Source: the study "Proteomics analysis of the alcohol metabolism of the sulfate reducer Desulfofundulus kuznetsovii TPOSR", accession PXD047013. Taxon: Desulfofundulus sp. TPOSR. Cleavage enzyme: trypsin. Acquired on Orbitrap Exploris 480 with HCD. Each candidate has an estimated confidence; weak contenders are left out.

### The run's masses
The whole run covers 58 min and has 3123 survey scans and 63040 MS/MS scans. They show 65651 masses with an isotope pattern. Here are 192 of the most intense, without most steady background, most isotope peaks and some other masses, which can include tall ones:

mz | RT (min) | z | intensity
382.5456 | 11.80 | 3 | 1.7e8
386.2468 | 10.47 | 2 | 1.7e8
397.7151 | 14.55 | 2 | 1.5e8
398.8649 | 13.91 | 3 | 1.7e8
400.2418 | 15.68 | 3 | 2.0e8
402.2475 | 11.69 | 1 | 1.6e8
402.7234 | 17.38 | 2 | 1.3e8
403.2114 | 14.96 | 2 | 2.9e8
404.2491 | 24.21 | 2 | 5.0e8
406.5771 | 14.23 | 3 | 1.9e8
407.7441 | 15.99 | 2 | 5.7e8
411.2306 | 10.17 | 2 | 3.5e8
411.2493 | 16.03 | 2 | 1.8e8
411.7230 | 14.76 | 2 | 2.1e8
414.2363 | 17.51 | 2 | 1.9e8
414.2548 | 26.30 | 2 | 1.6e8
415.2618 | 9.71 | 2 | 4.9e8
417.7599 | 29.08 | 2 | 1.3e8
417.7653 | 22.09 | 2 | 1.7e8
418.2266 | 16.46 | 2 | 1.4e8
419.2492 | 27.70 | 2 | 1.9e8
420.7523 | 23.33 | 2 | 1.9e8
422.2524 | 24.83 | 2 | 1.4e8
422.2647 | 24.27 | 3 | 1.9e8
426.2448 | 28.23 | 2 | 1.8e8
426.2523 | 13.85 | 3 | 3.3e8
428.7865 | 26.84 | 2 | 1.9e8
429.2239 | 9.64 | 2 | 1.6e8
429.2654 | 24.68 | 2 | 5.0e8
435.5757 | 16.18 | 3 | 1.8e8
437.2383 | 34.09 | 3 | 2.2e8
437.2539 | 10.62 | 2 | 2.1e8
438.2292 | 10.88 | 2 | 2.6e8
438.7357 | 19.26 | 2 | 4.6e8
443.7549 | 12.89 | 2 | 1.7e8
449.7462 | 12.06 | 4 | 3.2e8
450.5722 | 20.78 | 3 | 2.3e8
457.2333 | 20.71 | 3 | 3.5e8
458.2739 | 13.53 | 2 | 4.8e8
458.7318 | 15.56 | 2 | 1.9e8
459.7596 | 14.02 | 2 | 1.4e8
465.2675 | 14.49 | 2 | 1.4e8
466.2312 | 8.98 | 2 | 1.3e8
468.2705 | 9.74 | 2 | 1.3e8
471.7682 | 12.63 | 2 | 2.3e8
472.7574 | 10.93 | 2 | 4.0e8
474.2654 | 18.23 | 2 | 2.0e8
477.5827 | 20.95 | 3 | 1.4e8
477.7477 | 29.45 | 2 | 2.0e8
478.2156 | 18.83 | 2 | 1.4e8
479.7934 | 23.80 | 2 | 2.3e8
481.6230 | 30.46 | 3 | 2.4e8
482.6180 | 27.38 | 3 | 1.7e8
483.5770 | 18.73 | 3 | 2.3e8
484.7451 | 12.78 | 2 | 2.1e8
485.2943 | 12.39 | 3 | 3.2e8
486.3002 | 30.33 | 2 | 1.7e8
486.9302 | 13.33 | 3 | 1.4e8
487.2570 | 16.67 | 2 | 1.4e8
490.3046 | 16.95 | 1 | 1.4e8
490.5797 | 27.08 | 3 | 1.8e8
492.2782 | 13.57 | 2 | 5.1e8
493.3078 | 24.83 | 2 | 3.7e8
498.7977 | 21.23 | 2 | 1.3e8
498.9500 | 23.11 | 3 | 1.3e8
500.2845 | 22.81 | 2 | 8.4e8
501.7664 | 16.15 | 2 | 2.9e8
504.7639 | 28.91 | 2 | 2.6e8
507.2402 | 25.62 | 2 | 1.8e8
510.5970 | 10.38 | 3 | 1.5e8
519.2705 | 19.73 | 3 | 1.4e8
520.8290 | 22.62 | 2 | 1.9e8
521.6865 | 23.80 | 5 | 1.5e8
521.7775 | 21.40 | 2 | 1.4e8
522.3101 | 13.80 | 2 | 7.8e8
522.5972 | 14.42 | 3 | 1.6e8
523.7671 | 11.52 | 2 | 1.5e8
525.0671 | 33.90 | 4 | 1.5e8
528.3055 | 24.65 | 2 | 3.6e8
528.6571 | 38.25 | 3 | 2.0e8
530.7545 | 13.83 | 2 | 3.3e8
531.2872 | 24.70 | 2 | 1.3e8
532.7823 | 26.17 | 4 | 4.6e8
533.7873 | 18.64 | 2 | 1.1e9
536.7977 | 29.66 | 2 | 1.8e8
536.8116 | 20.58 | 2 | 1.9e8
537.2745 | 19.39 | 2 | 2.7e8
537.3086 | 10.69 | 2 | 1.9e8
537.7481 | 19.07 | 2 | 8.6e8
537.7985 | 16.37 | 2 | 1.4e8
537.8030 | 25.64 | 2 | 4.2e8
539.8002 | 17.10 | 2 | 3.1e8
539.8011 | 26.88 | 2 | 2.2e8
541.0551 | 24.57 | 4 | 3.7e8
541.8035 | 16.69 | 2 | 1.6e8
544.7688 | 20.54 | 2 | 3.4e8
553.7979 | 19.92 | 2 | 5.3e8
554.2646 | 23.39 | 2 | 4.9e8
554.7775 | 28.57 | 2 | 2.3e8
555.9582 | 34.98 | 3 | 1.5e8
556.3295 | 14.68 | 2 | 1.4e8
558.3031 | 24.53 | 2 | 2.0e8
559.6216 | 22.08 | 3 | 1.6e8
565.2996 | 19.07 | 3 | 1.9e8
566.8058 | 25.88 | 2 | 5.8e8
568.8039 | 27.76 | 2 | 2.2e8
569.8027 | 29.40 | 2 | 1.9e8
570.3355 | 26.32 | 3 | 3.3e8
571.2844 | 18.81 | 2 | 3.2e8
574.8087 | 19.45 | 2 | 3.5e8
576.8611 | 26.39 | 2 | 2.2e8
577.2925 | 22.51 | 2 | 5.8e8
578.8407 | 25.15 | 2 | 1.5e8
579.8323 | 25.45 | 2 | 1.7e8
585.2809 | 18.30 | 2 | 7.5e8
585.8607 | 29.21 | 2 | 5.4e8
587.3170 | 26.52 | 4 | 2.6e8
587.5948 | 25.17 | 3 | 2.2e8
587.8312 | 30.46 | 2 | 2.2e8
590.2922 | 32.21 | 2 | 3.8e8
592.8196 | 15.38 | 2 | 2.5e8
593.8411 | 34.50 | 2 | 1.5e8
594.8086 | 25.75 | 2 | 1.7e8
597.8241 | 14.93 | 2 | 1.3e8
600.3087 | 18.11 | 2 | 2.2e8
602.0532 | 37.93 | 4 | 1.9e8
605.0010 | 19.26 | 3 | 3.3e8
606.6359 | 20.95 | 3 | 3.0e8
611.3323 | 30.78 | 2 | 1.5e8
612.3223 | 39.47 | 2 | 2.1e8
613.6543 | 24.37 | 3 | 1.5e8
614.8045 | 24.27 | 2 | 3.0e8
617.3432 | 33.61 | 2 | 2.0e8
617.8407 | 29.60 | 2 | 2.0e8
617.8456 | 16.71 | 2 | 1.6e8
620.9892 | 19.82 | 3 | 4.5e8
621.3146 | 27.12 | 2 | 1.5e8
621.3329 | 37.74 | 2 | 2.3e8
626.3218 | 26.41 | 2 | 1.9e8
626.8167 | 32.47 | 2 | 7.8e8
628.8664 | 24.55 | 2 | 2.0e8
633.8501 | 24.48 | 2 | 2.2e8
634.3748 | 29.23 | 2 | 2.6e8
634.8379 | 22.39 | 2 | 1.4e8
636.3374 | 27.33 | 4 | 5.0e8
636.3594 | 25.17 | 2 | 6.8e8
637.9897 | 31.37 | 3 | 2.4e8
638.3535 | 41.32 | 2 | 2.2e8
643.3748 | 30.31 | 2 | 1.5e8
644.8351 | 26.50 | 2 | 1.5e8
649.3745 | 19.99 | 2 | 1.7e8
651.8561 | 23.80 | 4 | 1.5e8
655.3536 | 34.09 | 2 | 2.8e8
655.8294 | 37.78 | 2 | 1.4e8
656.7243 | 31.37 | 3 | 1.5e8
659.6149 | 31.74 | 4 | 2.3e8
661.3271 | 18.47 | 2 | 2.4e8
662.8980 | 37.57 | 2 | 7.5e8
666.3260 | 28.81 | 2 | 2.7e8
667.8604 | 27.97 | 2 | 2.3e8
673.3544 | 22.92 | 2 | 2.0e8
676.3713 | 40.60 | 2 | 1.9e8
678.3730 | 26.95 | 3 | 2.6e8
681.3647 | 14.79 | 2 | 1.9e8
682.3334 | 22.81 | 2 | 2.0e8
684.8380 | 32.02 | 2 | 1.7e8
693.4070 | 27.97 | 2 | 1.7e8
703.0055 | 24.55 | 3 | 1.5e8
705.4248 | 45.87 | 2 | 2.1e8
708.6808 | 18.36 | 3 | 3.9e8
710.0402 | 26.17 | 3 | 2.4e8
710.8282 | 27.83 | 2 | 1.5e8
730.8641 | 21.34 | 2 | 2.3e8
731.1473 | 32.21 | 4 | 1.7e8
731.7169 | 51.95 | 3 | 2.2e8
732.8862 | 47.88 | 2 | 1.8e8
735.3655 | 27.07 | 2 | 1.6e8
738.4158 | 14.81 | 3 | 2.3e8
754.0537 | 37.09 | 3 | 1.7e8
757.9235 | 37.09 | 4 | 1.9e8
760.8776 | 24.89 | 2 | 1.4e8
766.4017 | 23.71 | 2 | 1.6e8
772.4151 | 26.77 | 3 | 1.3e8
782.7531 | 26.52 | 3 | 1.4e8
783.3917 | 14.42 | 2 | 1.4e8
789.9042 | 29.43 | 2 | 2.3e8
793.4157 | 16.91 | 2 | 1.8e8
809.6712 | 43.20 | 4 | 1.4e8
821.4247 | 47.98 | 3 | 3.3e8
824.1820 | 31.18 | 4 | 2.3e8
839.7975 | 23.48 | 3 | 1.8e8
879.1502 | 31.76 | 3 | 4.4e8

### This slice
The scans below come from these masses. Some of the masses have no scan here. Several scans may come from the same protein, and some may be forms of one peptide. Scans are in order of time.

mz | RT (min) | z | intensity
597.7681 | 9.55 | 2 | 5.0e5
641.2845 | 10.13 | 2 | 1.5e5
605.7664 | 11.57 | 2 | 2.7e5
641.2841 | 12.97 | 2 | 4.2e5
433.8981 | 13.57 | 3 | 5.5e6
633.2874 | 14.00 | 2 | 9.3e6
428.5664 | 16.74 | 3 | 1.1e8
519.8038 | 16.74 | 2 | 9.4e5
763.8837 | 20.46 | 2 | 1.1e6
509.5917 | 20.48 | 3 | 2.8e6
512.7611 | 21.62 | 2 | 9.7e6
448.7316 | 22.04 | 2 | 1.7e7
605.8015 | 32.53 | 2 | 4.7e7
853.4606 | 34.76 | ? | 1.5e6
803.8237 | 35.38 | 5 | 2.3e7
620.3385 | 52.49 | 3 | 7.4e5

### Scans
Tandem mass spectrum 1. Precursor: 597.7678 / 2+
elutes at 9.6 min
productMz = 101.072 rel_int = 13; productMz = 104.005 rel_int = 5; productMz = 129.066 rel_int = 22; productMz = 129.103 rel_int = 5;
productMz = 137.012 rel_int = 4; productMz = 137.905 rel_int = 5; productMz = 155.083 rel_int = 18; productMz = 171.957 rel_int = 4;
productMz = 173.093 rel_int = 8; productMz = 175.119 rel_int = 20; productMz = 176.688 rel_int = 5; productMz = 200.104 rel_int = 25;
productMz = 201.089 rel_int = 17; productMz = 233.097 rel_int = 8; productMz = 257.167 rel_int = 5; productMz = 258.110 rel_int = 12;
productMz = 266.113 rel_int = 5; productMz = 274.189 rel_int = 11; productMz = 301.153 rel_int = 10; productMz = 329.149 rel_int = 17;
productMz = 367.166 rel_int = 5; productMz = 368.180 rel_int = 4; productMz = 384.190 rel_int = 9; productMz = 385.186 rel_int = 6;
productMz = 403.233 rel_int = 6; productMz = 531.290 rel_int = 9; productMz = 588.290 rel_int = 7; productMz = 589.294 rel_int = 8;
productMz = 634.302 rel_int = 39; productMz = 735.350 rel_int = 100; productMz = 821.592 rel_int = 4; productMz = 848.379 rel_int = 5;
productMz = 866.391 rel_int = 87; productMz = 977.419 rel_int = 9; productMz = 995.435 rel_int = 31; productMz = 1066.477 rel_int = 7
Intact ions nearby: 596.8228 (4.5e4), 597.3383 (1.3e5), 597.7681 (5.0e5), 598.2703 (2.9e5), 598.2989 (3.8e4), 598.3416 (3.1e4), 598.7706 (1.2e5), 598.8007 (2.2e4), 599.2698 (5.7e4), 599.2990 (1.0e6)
Top hit: AGAEMTCQEVR 99%
Fragment annotation: 101.072 [a2+], 129.066 [b2+], 173.093 [internal AE-CO], 175.119 [y1+], 200.104 [b3+], 201.089 [internal AE], 233.097 [internal MT], 258.110 [internal QE], 274.189 [y2+], 301.153 [a4+], 329.149 [b4+], 368.180 [y6++], 403.233 [y3+], 531.290 [y4+], 634.302 [y5+], 735.350 [y6+], 848.379 [y7-H2O+], 866.391 [y7+], 977.419 [y8-H2O+], 995.435 [y8+], 1066.477 [y9+]

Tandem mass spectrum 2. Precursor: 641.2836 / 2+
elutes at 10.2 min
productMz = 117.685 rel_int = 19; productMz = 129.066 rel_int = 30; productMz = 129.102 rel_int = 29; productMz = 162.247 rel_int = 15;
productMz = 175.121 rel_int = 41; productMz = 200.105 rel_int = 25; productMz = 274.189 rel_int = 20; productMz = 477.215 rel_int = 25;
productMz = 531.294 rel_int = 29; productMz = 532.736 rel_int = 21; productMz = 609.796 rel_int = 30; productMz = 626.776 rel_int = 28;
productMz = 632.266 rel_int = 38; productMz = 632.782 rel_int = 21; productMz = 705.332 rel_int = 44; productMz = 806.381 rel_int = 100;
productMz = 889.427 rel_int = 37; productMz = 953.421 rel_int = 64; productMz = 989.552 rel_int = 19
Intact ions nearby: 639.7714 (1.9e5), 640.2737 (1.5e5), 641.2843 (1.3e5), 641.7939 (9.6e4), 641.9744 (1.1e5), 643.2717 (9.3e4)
Relative to scan 1, this peptide measures about 87.03 Da heavier. Shared peaks include scan 1's b2+, b3+, y1+, y2+ and y4+. Moved by the same mass: that scan's y7+ to 953.421.
Top hit: AGAEM[Oxidation]TC[Propionamide]QEVR 99%
Fragment annotation: 129.066 [b2+], 175.121 [y1+], 200.105 [b3+], 274.189 [y2+], 477.215 [y7++], 531.294 [y4+], 532.736 [y8-H2O++], 632.266 [precursor-H2O++], 705.332 [y5+], 806.381 [y6+], 889.427 [y7-CH4SO+], 953.421 [y7+]

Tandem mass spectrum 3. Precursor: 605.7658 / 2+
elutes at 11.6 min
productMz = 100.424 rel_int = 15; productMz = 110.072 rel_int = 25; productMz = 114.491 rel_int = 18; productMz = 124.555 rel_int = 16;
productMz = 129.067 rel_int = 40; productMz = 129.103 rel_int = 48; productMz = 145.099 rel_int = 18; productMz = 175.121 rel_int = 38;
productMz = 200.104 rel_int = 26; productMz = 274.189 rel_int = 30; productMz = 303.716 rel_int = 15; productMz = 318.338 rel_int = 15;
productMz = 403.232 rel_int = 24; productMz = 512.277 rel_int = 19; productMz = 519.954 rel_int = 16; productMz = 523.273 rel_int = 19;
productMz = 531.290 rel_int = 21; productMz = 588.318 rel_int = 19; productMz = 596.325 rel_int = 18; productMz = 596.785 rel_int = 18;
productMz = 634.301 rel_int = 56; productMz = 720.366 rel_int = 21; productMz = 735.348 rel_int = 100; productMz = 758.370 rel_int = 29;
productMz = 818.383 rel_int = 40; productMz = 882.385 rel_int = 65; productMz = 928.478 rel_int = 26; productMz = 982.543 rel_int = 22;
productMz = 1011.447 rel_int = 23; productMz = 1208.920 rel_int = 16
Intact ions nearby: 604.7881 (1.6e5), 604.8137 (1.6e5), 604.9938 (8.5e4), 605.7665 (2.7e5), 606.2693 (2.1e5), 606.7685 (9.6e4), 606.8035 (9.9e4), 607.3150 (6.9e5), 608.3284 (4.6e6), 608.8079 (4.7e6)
Compared with scan 2, this peptide measures about 71.04 Da lighter. The peaks in common include that scan's b2+, b3+, y1+, y2+ and y4+. Shifted by that mass: scan 2's y5+ to 634.301, y6+ to 735.348, y7+ to 882.385.
Top hit: AGAEM[Oxidation]TCQEVR 99%
Fragment annotation: 129.067 [b2+], 175.121 [y1+], 200.104 [b3+], 274.189 [y2+], 403.232 [y3+], 531.290 [y4+], 634.301 [y5+], 735.348 [y6+], 818.383 [y7-CH4SO+], 882.385 [y7+]

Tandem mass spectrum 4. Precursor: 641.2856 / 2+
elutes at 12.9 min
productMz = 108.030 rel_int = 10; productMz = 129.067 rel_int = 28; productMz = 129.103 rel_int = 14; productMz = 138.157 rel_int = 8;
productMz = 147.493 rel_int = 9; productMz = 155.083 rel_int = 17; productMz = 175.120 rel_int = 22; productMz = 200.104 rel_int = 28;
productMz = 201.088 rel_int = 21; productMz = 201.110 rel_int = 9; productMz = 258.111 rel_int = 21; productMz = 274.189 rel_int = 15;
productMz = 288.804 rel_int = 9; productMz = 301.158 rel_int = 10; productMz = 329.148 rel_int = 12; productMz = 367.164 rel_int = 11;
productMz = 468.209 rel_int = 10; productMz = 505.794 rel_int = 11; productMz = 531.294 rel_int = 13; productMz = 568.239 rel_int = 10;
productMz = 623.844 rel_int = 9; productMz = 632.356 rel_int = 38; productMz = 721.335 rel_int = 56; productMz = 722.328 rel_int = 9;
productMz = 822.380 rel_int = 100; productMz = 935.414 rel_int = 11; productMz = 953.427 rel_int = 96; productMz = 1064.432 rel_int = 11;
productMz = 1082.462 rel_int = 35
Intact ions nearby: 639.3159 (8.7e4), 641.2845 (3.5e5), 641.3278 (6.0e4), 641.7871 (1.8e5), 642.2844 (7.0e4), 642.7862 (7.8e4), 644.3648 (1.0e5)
The same precursor as scan 2, but 3 min later. Recurring here: scan 2's b2+, b3+, y1+, y2+, y4+ and y7+.
Top hit: AGAEM[Oxidation]TC[Propionamide]QEVR 99%
Fragment annotation: 129.067 [b2+], 175.120 [y1+], 200.104 [b3+], 201.088 [internal AE], 258.111 [internal QE], 274.189 [y2+], 329.148 [b4+], 468.209 [y7-H2O++], 531.294 [y4+], 935.414 [y7-H2O+], 953.427 [y7+], 1082.462 [y8+]

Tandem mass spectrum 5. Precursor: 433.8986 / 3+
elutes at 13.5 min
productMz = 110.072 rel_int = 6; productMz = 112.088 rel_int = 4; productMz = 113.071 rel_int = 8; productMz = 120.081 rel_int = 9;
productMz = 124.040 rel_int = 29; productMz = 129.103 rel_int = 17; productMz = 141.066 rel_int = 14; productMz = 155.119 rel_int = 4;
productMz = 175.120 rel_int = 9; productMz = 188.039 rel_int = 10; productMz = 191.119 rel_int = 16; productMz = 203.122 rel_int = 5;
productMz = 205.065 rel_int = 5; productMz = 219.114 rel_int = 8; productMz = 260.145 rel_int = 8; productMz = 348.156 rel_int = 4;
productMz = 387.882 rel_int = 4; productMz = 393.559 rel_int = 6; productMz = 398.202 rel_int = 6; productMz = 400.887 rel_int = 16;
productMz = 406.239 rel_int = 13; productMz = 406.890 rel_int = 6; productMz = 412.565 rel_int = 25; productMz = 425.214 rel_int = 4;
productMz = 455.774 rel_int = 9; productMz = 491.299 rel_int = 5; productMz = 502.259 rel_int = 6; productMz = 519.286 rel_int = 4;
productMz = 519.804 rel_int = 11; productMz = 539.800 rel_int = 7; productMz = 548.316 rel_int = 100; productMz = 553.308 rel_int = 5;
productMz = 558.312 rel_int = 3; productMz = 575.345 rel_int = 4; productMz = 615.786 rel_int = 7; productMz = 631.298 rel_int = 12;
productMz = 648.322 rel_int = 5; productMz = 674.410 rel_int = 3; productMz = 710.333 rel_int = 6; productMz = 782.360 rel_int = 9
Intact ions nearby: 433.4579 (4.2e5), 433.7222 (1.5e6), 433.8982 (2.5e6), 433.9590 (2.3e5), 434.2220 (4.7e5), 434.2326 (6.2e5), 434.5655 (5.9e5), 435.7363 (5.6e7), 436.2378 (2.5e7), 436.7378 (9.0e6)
Top hit: GM[Oxidation]GGAVHVFRPR 99%
Fragment annotation: 110.072 [Imm-H], 112.088 [Imm-R-NH3], 120.081 [Imm-F], 141.066 [b2-CH4SO+], 175.120 [y1+], 205.065 [b2+], 406.239 [y6++], 412.565 [precursor-CH4SO+++], 425.214 [b6-CH4SO+], 455.774 [y7++], 519.804 [y9++], 539.800 [y10-NH3++], 548.316 [y10++], 558.312 [y4-NH3+], 575.345 [y4+], 674.410 [y5+]

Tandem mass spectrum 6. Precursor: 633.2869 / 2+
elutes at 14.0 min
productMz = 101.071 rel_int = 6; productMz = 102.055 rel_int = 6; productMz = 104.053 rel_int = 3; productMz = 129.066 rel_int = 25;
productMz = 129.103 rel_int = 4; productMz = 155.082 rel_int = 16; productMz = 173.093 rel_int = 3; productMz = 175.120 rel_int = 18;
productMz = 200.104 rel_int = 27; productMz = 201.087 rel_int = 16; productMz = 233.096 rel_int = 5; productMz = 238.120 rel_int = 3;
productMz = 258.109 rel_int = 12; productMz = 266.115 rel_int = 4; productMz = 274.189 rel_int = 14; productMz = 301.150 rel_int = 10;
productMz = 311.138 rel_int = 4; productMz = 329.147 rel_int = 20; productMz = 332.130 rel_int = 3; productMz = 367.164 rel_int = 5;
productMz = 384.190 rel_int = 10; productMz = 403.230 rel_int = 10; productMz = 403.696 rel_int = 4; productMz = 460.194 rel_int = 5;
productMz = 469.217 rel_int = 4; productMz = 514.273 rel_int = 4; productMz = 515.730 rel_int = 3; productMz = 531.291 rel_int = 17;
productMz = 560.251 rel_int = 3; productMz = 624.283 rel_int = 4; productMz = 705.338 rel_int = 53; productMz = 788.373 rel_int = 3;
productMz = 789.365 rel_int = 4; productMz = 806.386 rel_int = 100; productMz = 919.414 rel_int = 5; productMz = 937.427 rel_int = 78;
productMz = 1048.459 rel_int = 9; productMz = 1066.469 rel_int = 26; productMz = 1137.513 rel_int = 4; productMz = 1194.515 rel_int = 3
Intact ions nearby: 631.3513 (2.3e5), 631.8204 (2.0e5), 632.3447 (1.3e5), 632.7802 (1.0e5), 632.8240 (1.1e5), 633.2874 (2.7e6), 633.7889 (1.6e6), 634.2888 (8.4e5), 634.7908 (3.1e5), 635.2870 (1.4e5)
Compared with scan 1, this peptide measures about 71.04 Da heavier. The peaks in common include that scan's b2+, b3+, b4+, y1+, y2+, y3+ and y4+. Shifted by that mass, divided by the ion's charge: that scan's y5+ to 705.338, y6+ to 806.386, y6++ to 403.696, y7+ to 937.427, y8+ to 1066.469.
Top hit: AGAEMTC[Propionamide]QEVR 99%
Fragment annotation: 101.071 [a2+], 102.055 [Imm-E], 104.053 [Imm-M], 129.066 [b2+], 173.093 [internal AE-CO], 175.120 [y1+], 200.104 [b3+], 201.087 [internal AE], 233.096 [internal MT], 258.109 [internal QE], 274.189 [y2+], 301.150 [a4+], 311.138 [b4-H2O+], 329.147 [b4+], 332.130 [internal AEM], 403.230 [y3+], 403.696 [y6++], 469.217 [y7++], 531.291 [y4+], 560.251 [y9-H2O++], 624.283 [precursor-H2O++], 705.338 [y5+], 788.373 [y6-H2O+], 789.365 [y6-NH3+], 806.386 [y6+], 919.414 [y7-H2O+], 937.427 [y7+], 1048.459 [y8-H2O+], 1066.469 [y8+], 1137.513 [y9+]

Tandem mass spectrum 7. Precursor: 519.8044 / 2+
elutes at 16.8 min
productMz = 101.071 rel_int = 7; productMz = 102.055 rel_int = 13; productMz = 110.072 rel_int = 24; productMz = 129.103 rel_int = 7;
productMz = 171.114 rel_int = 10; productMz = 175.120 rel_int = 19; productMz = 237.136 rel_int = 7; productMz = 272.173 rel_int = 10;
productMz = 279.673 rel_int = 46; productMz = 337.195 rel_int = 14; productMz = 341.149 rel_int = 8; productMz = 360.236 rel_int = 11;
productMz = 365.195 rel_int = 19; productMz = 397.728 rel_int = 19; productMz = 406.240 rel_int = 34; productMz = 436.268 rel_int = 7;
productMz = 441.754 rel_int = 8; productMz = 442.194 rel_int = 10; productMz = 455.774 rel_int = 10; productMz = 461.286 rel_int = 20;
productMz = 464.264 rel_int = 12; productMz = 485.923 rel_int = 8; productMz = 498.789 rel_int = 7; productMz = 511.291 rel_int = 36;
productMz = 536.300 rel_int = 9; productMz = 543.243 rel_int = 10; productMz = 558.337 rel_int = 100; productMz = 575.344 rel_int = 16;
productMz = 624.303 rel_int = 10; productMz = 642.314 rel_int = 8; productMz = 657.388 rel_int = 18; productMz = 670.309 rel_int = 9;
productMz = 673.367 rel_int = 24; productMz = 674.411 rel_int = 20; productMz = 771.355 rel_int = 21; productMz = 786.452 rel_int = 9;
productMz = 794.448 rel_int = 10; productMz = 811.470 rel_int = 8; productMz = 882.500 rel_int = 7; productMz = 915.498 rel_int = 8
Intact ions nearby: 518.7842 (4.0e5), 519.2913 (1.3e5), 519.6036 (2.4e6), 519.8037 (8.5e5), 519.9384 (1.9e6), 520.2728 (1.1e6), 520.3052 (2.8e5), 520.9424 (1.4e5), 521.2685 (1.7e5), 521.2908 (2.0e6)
Against scan 5, the neutral mass is about 261.08 Da lighter. Recurring here: scan 5's y1+, y4+, y5+, y6++ and y7++.
Top hit: GAVHVFRPR 99%
Fragment annotation: 101.071 [a2+], 110.072 [Imm-H], 175.120 [y1+], 272.173 [y2+], 365.195 [b4+], 397.728 [y6-NH3++], 406.240 [y6++], 436.268 [a5+], 455.774 [y7++], 464.264 [b5+], 511.291 [precursor-NH3++], 575.344 [y4+], 657.388 [y5-NH3+], 674.411 [y5+], 794.448 [y6-NH3+], 811.470 [y6+]

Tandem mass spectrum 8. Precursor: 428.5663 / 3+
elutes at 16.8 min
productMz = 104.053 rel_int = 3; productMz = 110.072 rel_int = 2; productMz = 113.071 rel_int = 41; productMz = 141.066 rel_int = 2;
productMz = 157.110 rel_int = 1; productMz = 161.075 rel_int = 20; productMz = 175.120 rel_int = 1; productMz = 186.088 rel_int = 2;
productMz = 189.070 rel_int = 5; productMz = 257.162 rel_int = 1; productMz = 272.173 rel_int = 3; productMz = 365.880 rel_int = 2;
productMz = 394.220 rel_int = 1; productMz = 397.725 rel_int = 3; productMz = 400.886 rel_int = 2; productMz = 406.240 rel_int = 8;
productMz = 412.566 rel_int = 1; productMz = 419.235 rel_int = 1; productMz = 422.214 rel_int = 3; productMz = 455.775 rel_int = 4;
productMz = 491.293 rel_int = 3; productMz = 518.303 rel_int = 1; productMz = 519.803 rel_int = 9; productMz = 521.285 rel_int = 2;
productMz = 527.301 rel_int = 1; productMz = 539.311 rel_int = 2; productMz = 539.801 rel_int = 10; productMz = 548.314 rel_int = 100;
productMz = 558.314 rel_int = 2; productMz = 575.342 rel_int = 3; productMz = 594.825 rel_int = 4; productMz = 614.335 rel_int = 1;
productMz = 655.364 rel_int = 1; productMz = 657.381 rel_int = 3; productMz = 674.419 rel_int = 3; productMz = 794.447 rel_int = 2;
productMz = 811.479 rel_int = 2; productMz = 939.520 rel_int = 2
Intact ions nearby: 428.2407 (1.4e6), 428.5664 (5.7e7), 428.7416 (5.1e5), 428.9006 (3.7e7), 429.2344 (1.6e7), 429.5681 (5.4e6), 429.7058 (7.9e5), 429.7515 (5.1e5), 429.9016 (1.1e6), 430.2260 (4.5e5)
Compared with scan 5, this peptide measures about 16.00 Da lighter. The peaks in common include that scan's y1+, y4+, y5+, y6++, y7++, y9++ and y10++. Moved by the same mass: that scan's b2+ to 189.070.
Top hit: GMGGAVHVFRPR 99%
Fragment annotation: 104.053 [Imm-M], 110.072 [Imm-H], 157.110 [y1-H2O+], 161.075 [a2+], 175.120 [y1+], 186.088 [internal GGA], 189.070 [b2+], 272.173 [y2+], 365.880 [y10+++], 397.725 [y6-NH3++], 406.240 [y6++], 455.775 [y7++], 491.293 [y8++], 519.803 [y9++], 539.801 [y10-NH3++], 548.314 [y10++], 558.314 [y4-NH3+], 575.342 [y4+], 657.381 [y5-NH3+], 674.419 [y5+], 794.447 [y6-NH3+], 811.479 [y6+]

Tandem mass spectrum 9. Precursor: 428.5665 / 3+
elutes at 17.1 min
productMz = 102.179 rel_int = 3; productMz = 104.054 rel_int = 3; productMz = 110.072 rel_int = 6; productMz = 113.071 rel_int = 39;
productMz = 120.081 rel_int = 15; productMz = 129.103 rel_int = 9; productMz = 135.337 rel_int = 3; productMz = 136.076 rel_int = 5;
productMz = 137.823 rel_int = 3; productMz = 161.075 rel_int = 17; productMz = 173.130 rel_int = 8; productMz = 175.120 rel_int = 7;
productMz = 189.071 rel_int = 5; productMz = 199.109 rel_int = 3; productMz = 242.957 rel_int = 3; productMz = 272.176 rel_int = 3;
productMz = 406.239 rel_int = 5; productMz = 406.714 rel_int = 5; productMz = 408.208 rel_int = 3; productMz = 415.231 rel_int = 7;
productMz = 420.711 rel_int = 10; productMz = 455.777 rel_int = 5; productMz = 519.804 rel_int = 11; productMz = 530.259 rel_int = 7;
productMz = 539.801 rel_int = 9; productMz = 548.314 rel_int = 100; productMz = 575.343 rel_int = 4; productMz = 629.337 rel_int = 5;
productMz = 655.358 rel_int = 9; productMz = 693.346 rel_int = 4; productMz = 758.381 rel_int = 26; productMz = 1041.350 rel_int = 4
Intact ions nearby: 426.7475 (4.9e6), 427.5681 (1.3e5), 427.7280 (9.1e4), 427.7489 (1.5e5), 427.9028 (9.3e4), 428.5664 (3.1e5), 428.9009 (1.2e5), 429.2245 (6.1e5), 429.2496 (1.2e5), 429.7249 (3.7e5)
The same precursor as scan 8 and at about the same time. The peaks in common include that scan's b2+, y1+, y2+, y4+, y6++, y7++, y9++ and y10++.
Top hit: GMGGAVHVFRPR 99%
Fragment annotation: 104.054 [Imm-M], 110.072 [Imm-H], 120.081 [Imm-F], 161.075 [a2+], 175.120 [y1+], 189.071 [b2+], 272.176 [y2+], 406.239 [y6++], 455.777 [y7++], 519.804 [y9++], 539.801 [y10-NH3++], 548.314 [y10++], 575.343 [y4+]

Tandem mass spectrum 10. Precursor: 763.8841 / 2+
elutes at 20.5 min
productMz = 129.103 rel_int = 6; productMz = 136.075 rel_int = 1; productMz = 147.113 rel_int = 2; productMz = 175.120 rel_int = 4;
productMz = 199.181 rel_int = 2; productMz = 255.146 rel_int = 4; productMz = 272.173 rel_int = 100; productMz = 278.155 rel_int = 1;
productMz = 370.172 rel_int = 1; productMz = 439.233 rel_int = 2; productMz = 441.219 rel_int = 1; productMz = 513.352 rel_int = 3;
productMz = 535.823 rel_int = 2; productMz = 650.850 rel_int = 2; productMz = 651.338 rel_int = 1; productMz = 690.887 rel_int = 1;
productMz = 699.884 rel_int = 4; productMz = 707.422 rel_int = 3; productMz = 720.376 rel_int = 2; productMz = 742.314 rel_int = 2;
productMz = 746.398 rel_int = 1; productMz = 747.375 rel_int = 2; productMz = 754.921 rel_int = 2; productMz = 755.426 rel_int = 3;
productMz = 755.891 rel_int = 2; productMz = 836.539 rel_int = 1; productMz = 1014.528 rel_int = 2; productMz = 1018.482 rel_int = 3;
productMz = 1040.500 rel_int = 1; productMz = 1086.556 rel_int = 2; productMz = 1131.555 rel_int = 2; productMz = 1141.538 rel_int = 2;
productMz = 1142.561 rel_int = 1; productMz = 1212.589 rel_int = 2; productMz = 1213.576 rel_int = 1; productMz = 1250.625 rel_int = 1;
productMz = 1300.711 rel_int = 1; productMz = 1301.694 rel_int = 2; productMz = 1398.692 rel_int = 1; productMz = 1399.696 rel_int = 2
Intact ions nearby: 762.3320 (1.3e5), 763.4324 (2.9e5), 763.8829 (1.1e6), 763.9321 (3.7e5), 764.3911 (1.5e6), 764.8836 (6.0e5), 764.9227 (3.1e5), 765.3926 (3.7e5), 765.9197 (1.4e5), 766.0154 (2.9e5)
Top hit: KSVATNALGEDYMK 90%
Fragment annotation: 129.103 [y1-H2O+], 136.075 [Imm-Y], 147.113 [y1+], 278.155 [y2+], 441.219 [y3+], 742.314 [y6+], 1086.556 [b11+], 1141.538 [y10+], 1398.692 [y13+], 1399.696 [y13+ isotope]

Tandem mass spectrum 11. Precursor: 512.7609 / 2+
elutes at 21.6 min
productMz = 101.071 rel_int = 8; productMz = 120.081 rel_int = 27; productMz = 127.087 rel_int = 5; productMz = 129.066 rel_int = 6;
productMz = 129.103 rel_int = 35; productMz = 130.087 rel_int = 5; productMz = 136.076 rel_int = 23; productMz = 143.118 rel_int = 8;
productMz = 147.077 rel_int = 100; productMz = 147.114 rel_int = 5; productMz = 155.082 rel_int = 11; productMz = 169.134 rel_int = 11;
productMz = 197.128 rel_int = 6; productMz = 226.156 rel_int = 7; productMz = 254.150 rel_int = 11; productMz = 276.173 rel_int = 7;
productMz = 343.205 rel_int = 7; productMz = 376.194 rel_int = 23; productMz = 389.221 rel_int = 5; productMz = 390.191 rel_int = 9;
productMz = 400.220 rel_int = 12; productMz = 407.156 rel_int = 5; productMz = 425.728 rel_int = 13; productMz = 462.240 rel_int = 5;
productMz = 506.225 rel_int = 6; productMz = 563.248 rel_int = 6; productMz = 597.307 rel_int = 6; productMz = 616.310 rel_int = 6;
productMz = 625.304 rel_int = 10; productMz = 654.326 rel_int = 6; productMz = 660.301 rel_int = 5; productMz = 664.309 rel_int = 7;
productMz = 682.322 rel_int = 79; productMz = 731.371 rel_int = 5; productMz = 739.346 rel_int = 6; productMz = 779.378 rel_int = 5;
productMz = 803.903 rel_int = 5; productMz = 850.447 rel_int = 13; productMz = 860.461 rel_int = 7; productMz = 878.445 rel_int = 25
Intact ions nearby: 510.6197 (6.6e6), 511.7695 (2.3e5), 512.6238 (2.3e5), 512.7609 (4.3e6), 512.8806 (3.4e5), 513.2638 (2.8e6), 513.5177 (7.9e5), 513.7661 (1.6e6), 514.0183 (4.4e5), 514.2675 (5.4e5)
Top hit: FKDAYGPVGA 99%
Fragment annotation: 120.081 [Imm-F], 127.087 [internal GP-CO], 129.066 [y2-H2O+], 136.076 [Imm-Y], 147.077 [y2+], 155.082 [internal GP], 169.134 [internal PV-CO], 197.128 [internal PV], 254.150 [internal GPV], 276.173 [b2+], 390.191 [b7++], 400.220 [y5+], 407.156 [internal DAYG], 462.240 [b4+], 597.307 [a5+], 625.304 [b5+], 654.326 [a6+], 664.309 [b6-H2O+], 682.322 [b6+], 779.378 [b7+], 850.447 [a8+], 878.445 [b8+]

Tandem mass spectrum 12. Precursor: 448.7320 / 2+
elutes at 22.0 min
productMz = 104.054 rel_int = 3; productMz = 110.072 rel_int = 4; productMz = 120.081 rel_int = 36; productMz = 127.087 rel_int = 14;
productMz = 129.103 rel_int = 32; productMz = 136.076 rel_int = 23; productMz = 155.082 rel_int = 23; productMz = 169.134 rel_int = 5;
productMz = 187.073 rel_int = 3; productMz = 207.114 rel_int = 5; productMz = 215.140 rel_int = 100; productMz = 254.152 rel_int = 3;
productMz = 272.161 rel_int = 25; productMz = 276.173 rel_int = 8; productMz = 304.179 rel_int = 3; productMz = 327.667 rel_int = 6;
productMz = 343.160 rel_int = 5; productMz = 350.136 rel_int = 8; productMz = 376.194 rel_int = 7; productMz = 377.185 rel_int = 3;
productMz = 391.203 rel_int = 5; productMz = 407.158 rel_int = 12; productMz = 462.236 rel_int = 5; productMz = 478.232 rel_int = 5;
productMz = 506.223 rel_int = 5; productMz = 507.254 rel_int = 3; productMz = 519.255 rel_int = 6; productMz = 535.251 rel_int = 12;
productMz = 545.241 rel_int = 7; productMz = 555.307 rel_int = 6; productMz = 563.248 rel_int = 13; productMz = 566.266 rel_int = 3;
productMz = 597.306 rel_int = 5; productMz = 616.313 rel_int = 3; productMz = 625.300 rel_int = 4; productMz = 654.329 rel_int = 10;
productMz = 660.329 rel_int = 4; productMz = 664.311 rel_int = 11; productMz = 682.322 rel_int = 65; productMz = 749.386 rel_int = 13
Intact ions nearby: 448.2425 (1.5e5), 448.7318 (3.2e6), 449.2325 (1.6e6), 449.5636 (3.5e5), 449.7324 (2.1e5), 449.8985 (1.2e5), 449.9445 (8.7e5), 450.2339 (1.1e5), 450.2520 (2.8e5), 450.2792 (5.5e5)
Relative to scan 11, this peptide measures about 128.06 Da lighter. Recurring here: scan 11's b2+, b4+, b5+ and b6+. Moved by the same mass: that scan's y5+ to 272.161 (y3+ here).
Top hit: FKDAYGPV 99%
Fragment annotation: 120.081 [Imm-F], 127.087 [internal GP-CO], 136.076 [Imm-Y], 155.082 [internal GP], 187.073 [internal DA], 215.140 [y2+], 254.152 [y3-H2O+], 272.161 [y3+], 276.173 [b2+], 350.136 [internal DAY], 391.203 [b3+], 407.158 [internal DAYG], 462.236 [b4+], 478.232 [internal KDAY], 597.306 [a5+], 625.300 [b5+], 654.329 [a6+], 664.311 [b6-H2O+], 682.322 [b6+], 749.386 [y7+]

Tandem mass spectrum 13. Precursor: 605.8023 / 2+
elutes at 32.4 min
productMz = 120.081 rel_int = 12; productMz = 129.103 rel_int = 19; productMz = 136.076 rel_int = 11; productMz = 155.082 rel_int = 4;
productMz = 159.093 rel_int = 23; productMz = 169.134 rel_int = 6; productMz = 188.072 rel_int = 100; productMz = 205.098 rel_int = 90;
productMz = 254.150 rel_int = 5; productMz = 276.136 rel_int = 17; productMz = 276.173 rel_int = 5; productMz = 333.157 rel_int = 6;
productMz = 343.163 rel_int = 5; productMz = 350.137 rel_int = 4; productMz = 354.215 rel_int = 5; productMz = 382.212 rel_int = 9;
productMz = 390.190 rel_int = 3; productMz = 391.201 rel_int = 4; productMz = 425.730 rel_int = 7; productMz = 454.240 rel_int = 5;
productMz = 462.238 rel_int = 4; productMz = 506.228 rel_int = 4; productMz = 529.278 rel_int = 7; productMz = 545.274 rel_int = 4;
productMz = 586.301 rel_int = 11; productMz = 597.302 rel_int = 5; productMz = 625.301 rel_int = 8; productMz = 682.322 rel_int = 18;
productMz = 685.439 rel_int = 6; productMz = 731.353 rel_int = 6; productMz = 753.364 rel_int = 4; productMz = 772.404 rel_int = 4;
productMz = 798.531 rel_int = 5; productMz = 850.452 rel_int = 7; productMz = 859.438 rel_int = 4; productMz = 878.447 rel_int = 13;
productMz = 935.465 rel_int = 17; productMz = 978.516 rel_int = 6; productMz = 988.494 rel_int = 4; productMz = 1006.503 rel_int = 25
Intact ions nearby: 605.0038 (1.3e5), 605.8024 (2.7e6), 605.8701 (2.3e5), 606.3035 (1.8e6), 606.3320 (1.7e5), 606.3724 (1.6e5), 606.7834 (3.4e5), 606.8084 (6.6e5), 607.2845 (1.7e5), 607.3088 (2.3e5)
Against scan 11, this peptide measures about 186.08 Da heavier. Shared peaks include scan 11's b2+, b4+, b5+, b6+, b7++ and b8+. Moved by the same mass: that scan's y2+ to 333.157 (y3+ here), y5+ to 586.301 (y6+ here).
Top hit: FKDAYGPVGAW 98%
Fragment annotation: 120.081 [Imm-F], 136.076 [Imm-Y], 155.082 [internal GP], 159.093 [Imm-W], 205.098 [y1+], 254.150 [internal GPV], 276.136 [y2+], 276.173 [b2+], 333.157 [y3+], 350.137 [internal DAY], 390.190 [b7++], 391.201 [b3+], 462.238 [b4+], 529.278 [y5+], 586.301 [y6+], 597.302 [a5+], 625.301 [b5+], 682.322 [b6+], 850.452 [a8+], 878.447 [b8+], 935.465 [b9+], 978.516 [a10+], 988.494 [b10-H2O+], 1006.503 [b10+]

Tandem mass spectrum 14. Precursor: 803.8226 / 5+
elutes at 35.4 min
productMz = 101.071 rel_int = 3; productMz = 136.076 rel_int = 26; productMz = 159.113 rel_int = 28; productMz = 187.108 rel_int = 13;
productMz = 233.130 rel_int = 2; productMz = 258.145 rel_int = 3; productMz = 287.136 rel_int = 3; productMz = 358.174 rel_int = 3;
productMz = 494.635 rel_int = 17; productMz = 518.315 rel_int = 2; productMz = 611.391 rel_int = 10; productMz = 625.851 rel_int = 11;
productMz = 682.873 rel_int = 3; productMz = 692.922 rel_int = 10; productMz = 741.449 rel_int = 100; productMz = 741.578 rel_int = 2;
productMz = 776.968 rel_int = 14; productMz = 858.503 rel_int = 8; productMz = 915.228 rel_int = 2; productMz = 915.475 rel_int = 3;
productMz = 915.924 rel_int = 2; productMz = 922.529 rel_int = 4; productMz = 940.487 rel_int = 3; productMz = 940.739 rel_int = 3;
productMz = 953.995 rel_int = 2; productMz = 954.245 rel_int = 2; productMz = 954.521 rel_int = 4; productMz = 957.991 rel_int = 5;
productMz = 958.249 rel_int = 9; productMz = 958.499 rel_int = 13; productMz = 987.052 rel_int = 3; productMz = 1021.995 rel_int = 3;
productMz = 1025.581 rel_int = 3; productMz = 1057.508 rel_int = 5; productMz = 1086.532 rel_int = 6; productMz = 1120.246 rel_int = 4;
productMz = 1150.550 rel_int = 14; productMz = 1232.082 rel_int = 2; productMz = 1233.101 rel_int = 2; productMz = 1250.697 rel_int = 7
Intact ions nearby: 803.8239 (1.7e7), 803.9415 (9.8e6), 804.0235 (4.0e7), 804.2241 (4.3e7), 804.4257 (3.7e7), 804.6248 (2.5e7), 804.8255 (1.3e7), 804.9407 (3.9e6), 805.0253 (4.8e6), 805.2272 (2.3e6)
Top hit: SVATNALGEDYMKTHPDVLEQYAPYGLTK[Acetyl]PIPANLR 60%; alternatively none of these 40%
Fragment annotation: 101.071 [Imm-Q], 136.076 [Imm-Y], 159.113 [a2+], 187.108 [b2+], 258.145 [b3+], 287.136 [internal ATN], 358.174 [internal ATNA], 915.924 [b17++], 1021.995 [b19++], 1150.550 [b21++], 1232.082 [b22++]

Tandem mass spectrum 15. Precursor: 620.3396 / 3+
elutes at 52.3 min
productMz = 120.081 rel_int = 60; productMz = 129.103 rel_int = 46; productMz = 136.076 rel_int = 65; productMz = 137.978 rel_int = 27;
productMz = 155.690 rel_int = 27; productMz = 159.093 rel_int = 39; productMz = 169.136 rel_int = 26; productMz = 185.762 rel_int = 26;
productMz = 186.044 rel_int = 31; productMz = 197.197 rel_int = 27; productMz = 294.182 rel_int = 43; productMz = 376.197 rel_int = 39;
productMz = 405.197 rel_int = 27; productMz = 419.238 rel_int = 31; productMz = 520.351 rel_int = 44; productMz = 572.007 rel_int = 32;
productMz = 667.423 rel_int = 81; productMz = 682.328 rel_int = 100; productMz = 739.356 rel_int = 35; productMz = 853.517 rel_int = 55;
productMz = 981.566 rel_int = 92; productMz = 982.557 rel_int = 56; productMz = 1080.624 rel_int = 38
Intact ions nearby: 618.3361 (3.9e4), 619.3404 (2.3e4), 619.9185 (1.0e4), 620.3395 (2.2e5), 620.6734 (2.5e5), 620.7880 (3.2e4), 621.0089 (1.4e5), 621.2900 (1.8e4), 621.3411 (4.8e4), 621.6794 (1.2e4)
Against scan 13, the neutral mass is about 648.41 Da heavier. Shared peaks include scan 13's b6+. Shifted by that mass: that scan's y1+ to 853.517 (y6+ here), y3+ to 981.566 (y8+ here).
Top hit: FKDAYGPVGAWFLLFK 90%
Fragment annotation: 120.081 [Imm-F], 129.103 [y1-H2O+], 136.076 [Imm-Y], 159.093 [Imm-W], 294.182 [y2+], 405.197 [internal AWF], 520.351 [y4+], 667.423 [y5+], 682.328 [b6+], 853.517 [y6+], 981.566 [y8+], 1080.624 [y9+]

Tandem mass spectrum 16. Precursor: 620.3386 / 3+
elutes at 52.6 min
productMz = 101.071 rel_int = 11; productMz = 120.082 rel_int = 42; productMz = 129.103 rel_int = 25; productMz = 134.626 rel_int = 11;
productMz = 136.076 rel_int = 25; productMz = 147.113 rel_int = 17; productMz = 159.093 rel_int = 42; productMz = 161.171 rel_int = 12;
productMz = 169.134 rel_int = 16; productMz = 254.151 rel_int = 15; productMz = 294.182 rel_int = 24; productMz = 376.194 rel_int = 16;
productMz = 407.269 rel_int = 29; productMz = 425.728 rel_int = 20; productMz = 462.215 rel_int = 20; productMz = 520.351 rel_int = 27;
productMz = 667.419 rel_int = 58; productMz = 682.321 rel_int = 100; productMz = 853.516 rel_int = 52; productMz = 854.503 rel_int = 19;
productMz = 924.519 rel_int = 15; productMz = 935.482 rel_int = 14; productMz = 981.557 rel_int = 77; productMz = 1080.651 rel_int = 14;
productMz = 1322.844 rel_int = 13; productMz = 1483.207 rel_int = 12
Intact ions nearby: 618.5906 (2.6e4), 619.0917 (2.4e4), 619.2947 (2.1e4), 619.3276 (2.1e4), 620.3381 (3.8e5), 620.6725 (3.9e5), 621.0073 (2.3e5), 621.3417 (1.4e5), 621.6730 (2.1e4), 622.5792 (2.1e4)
The same precursor as scan 15 and at about the same time. Shared peaks include scan 15's b6+, y2+, y4+, y5+ and y8+.
Top hit: FKDAYGPVGAWFLLFK 99%
Fragment annotation: 120.082 [Imm-F], 129.103 [y1-H2O+], 136.076 [Imm-Y], 147.113 [y1+], 159.093 [Imm-W], 254.151 [internal GPV], 294.182 [y2+], 407.269 [y3+], 462.215 [internal GAWF], 520.351 [y4+], 667.419 [y5+], 682.321 [b6+], 981.557 [y8+]

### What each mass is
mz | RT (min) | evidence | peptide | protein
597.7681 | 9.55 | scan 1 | AGAEMTCQEVR | Adenylylsulfate reductase subunit A (A0A1M6L506)
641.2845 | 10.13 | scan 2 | AGAEM[Oxidation]TC[Propionamide]QEVR | Adenylylsulfate reductase subunit A (A0A1M6L506)
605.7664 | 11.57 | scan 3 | AGAEM[Oxidation]TCQEVR | Adenylylsulfate reductase subunit A (A0A1M6L506)
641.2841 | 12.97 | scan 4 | AGAEM[Oxidation]TC[Propionamide]QEVR | Adenylylsulfate reductase subunit A (A0A1M6L506)
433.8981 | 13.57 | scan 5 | GM[Oxidation]GGAVHVFRPR | Adenylylsulfate reductase subunit A (A0A1M6L506)
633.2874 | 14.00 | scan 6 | AGAEMTC[Propionamide]QEVR | Adenylylsulfate reductase subunit A (A0A1M6L506)
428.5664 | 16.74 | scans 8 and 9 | GMGGAVHVFRPR | Adenylylsulfate reductase subunit A (A0A1M6L506)
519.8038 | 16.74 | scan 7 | GAVHVFRPR | Adenylylsulfate reductase subunit A (A0A1M6L506)
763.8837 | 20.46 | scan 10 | KSVATNALGEDYMK | Adenylylsulfate reductase subunit A (A0A1M6L506)
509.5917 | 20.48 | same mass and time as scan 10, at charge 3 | KSVATNALGEDYMK | Adenylylsulfate reductase subunit A (A0A1M6L506)
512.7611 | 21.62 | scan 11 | FKDAYGPVGA | Adenylylsulfate reductase subunit A (A0A1M6L506)
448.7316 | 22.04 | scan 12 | FKDAYGPV | Adenylylsulfate reductase subunit A (A0A1M6L506)
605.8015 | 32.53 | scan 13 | FKDAYGPVGAW | Adenylylsulfate reductase subunit A (A0A1M6L506)
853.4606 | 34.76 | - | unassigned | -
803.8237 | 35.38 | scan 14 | SVATNALGEDYMKTHPDVLEQYAPYGLTK[Acetyl]PIPANLR (uncertain) | Adenylylsulfate reductase subunit A (A0A1M6L506), if the peptide is right
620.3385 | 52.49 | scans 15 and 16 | FKDAYGPVGAWFLLFK | Adenylylsulfate reductase subunit A (A0A1M6L506)

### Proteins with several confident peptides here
- Scans 1, 2, 3, 4, 5, 6, 7, 8, 9, 10, 11, 12, 13, 15 and 16: 8 peptides of Adenylylsulfate reductase subunit A (SAMN02745219_03058, A0A1M6L506, Desulfofundulus thermosubterraneus). These scans cover residues 198-209, 235-245 and 251-279 of its 627 residues. Scan 14 may belong here too.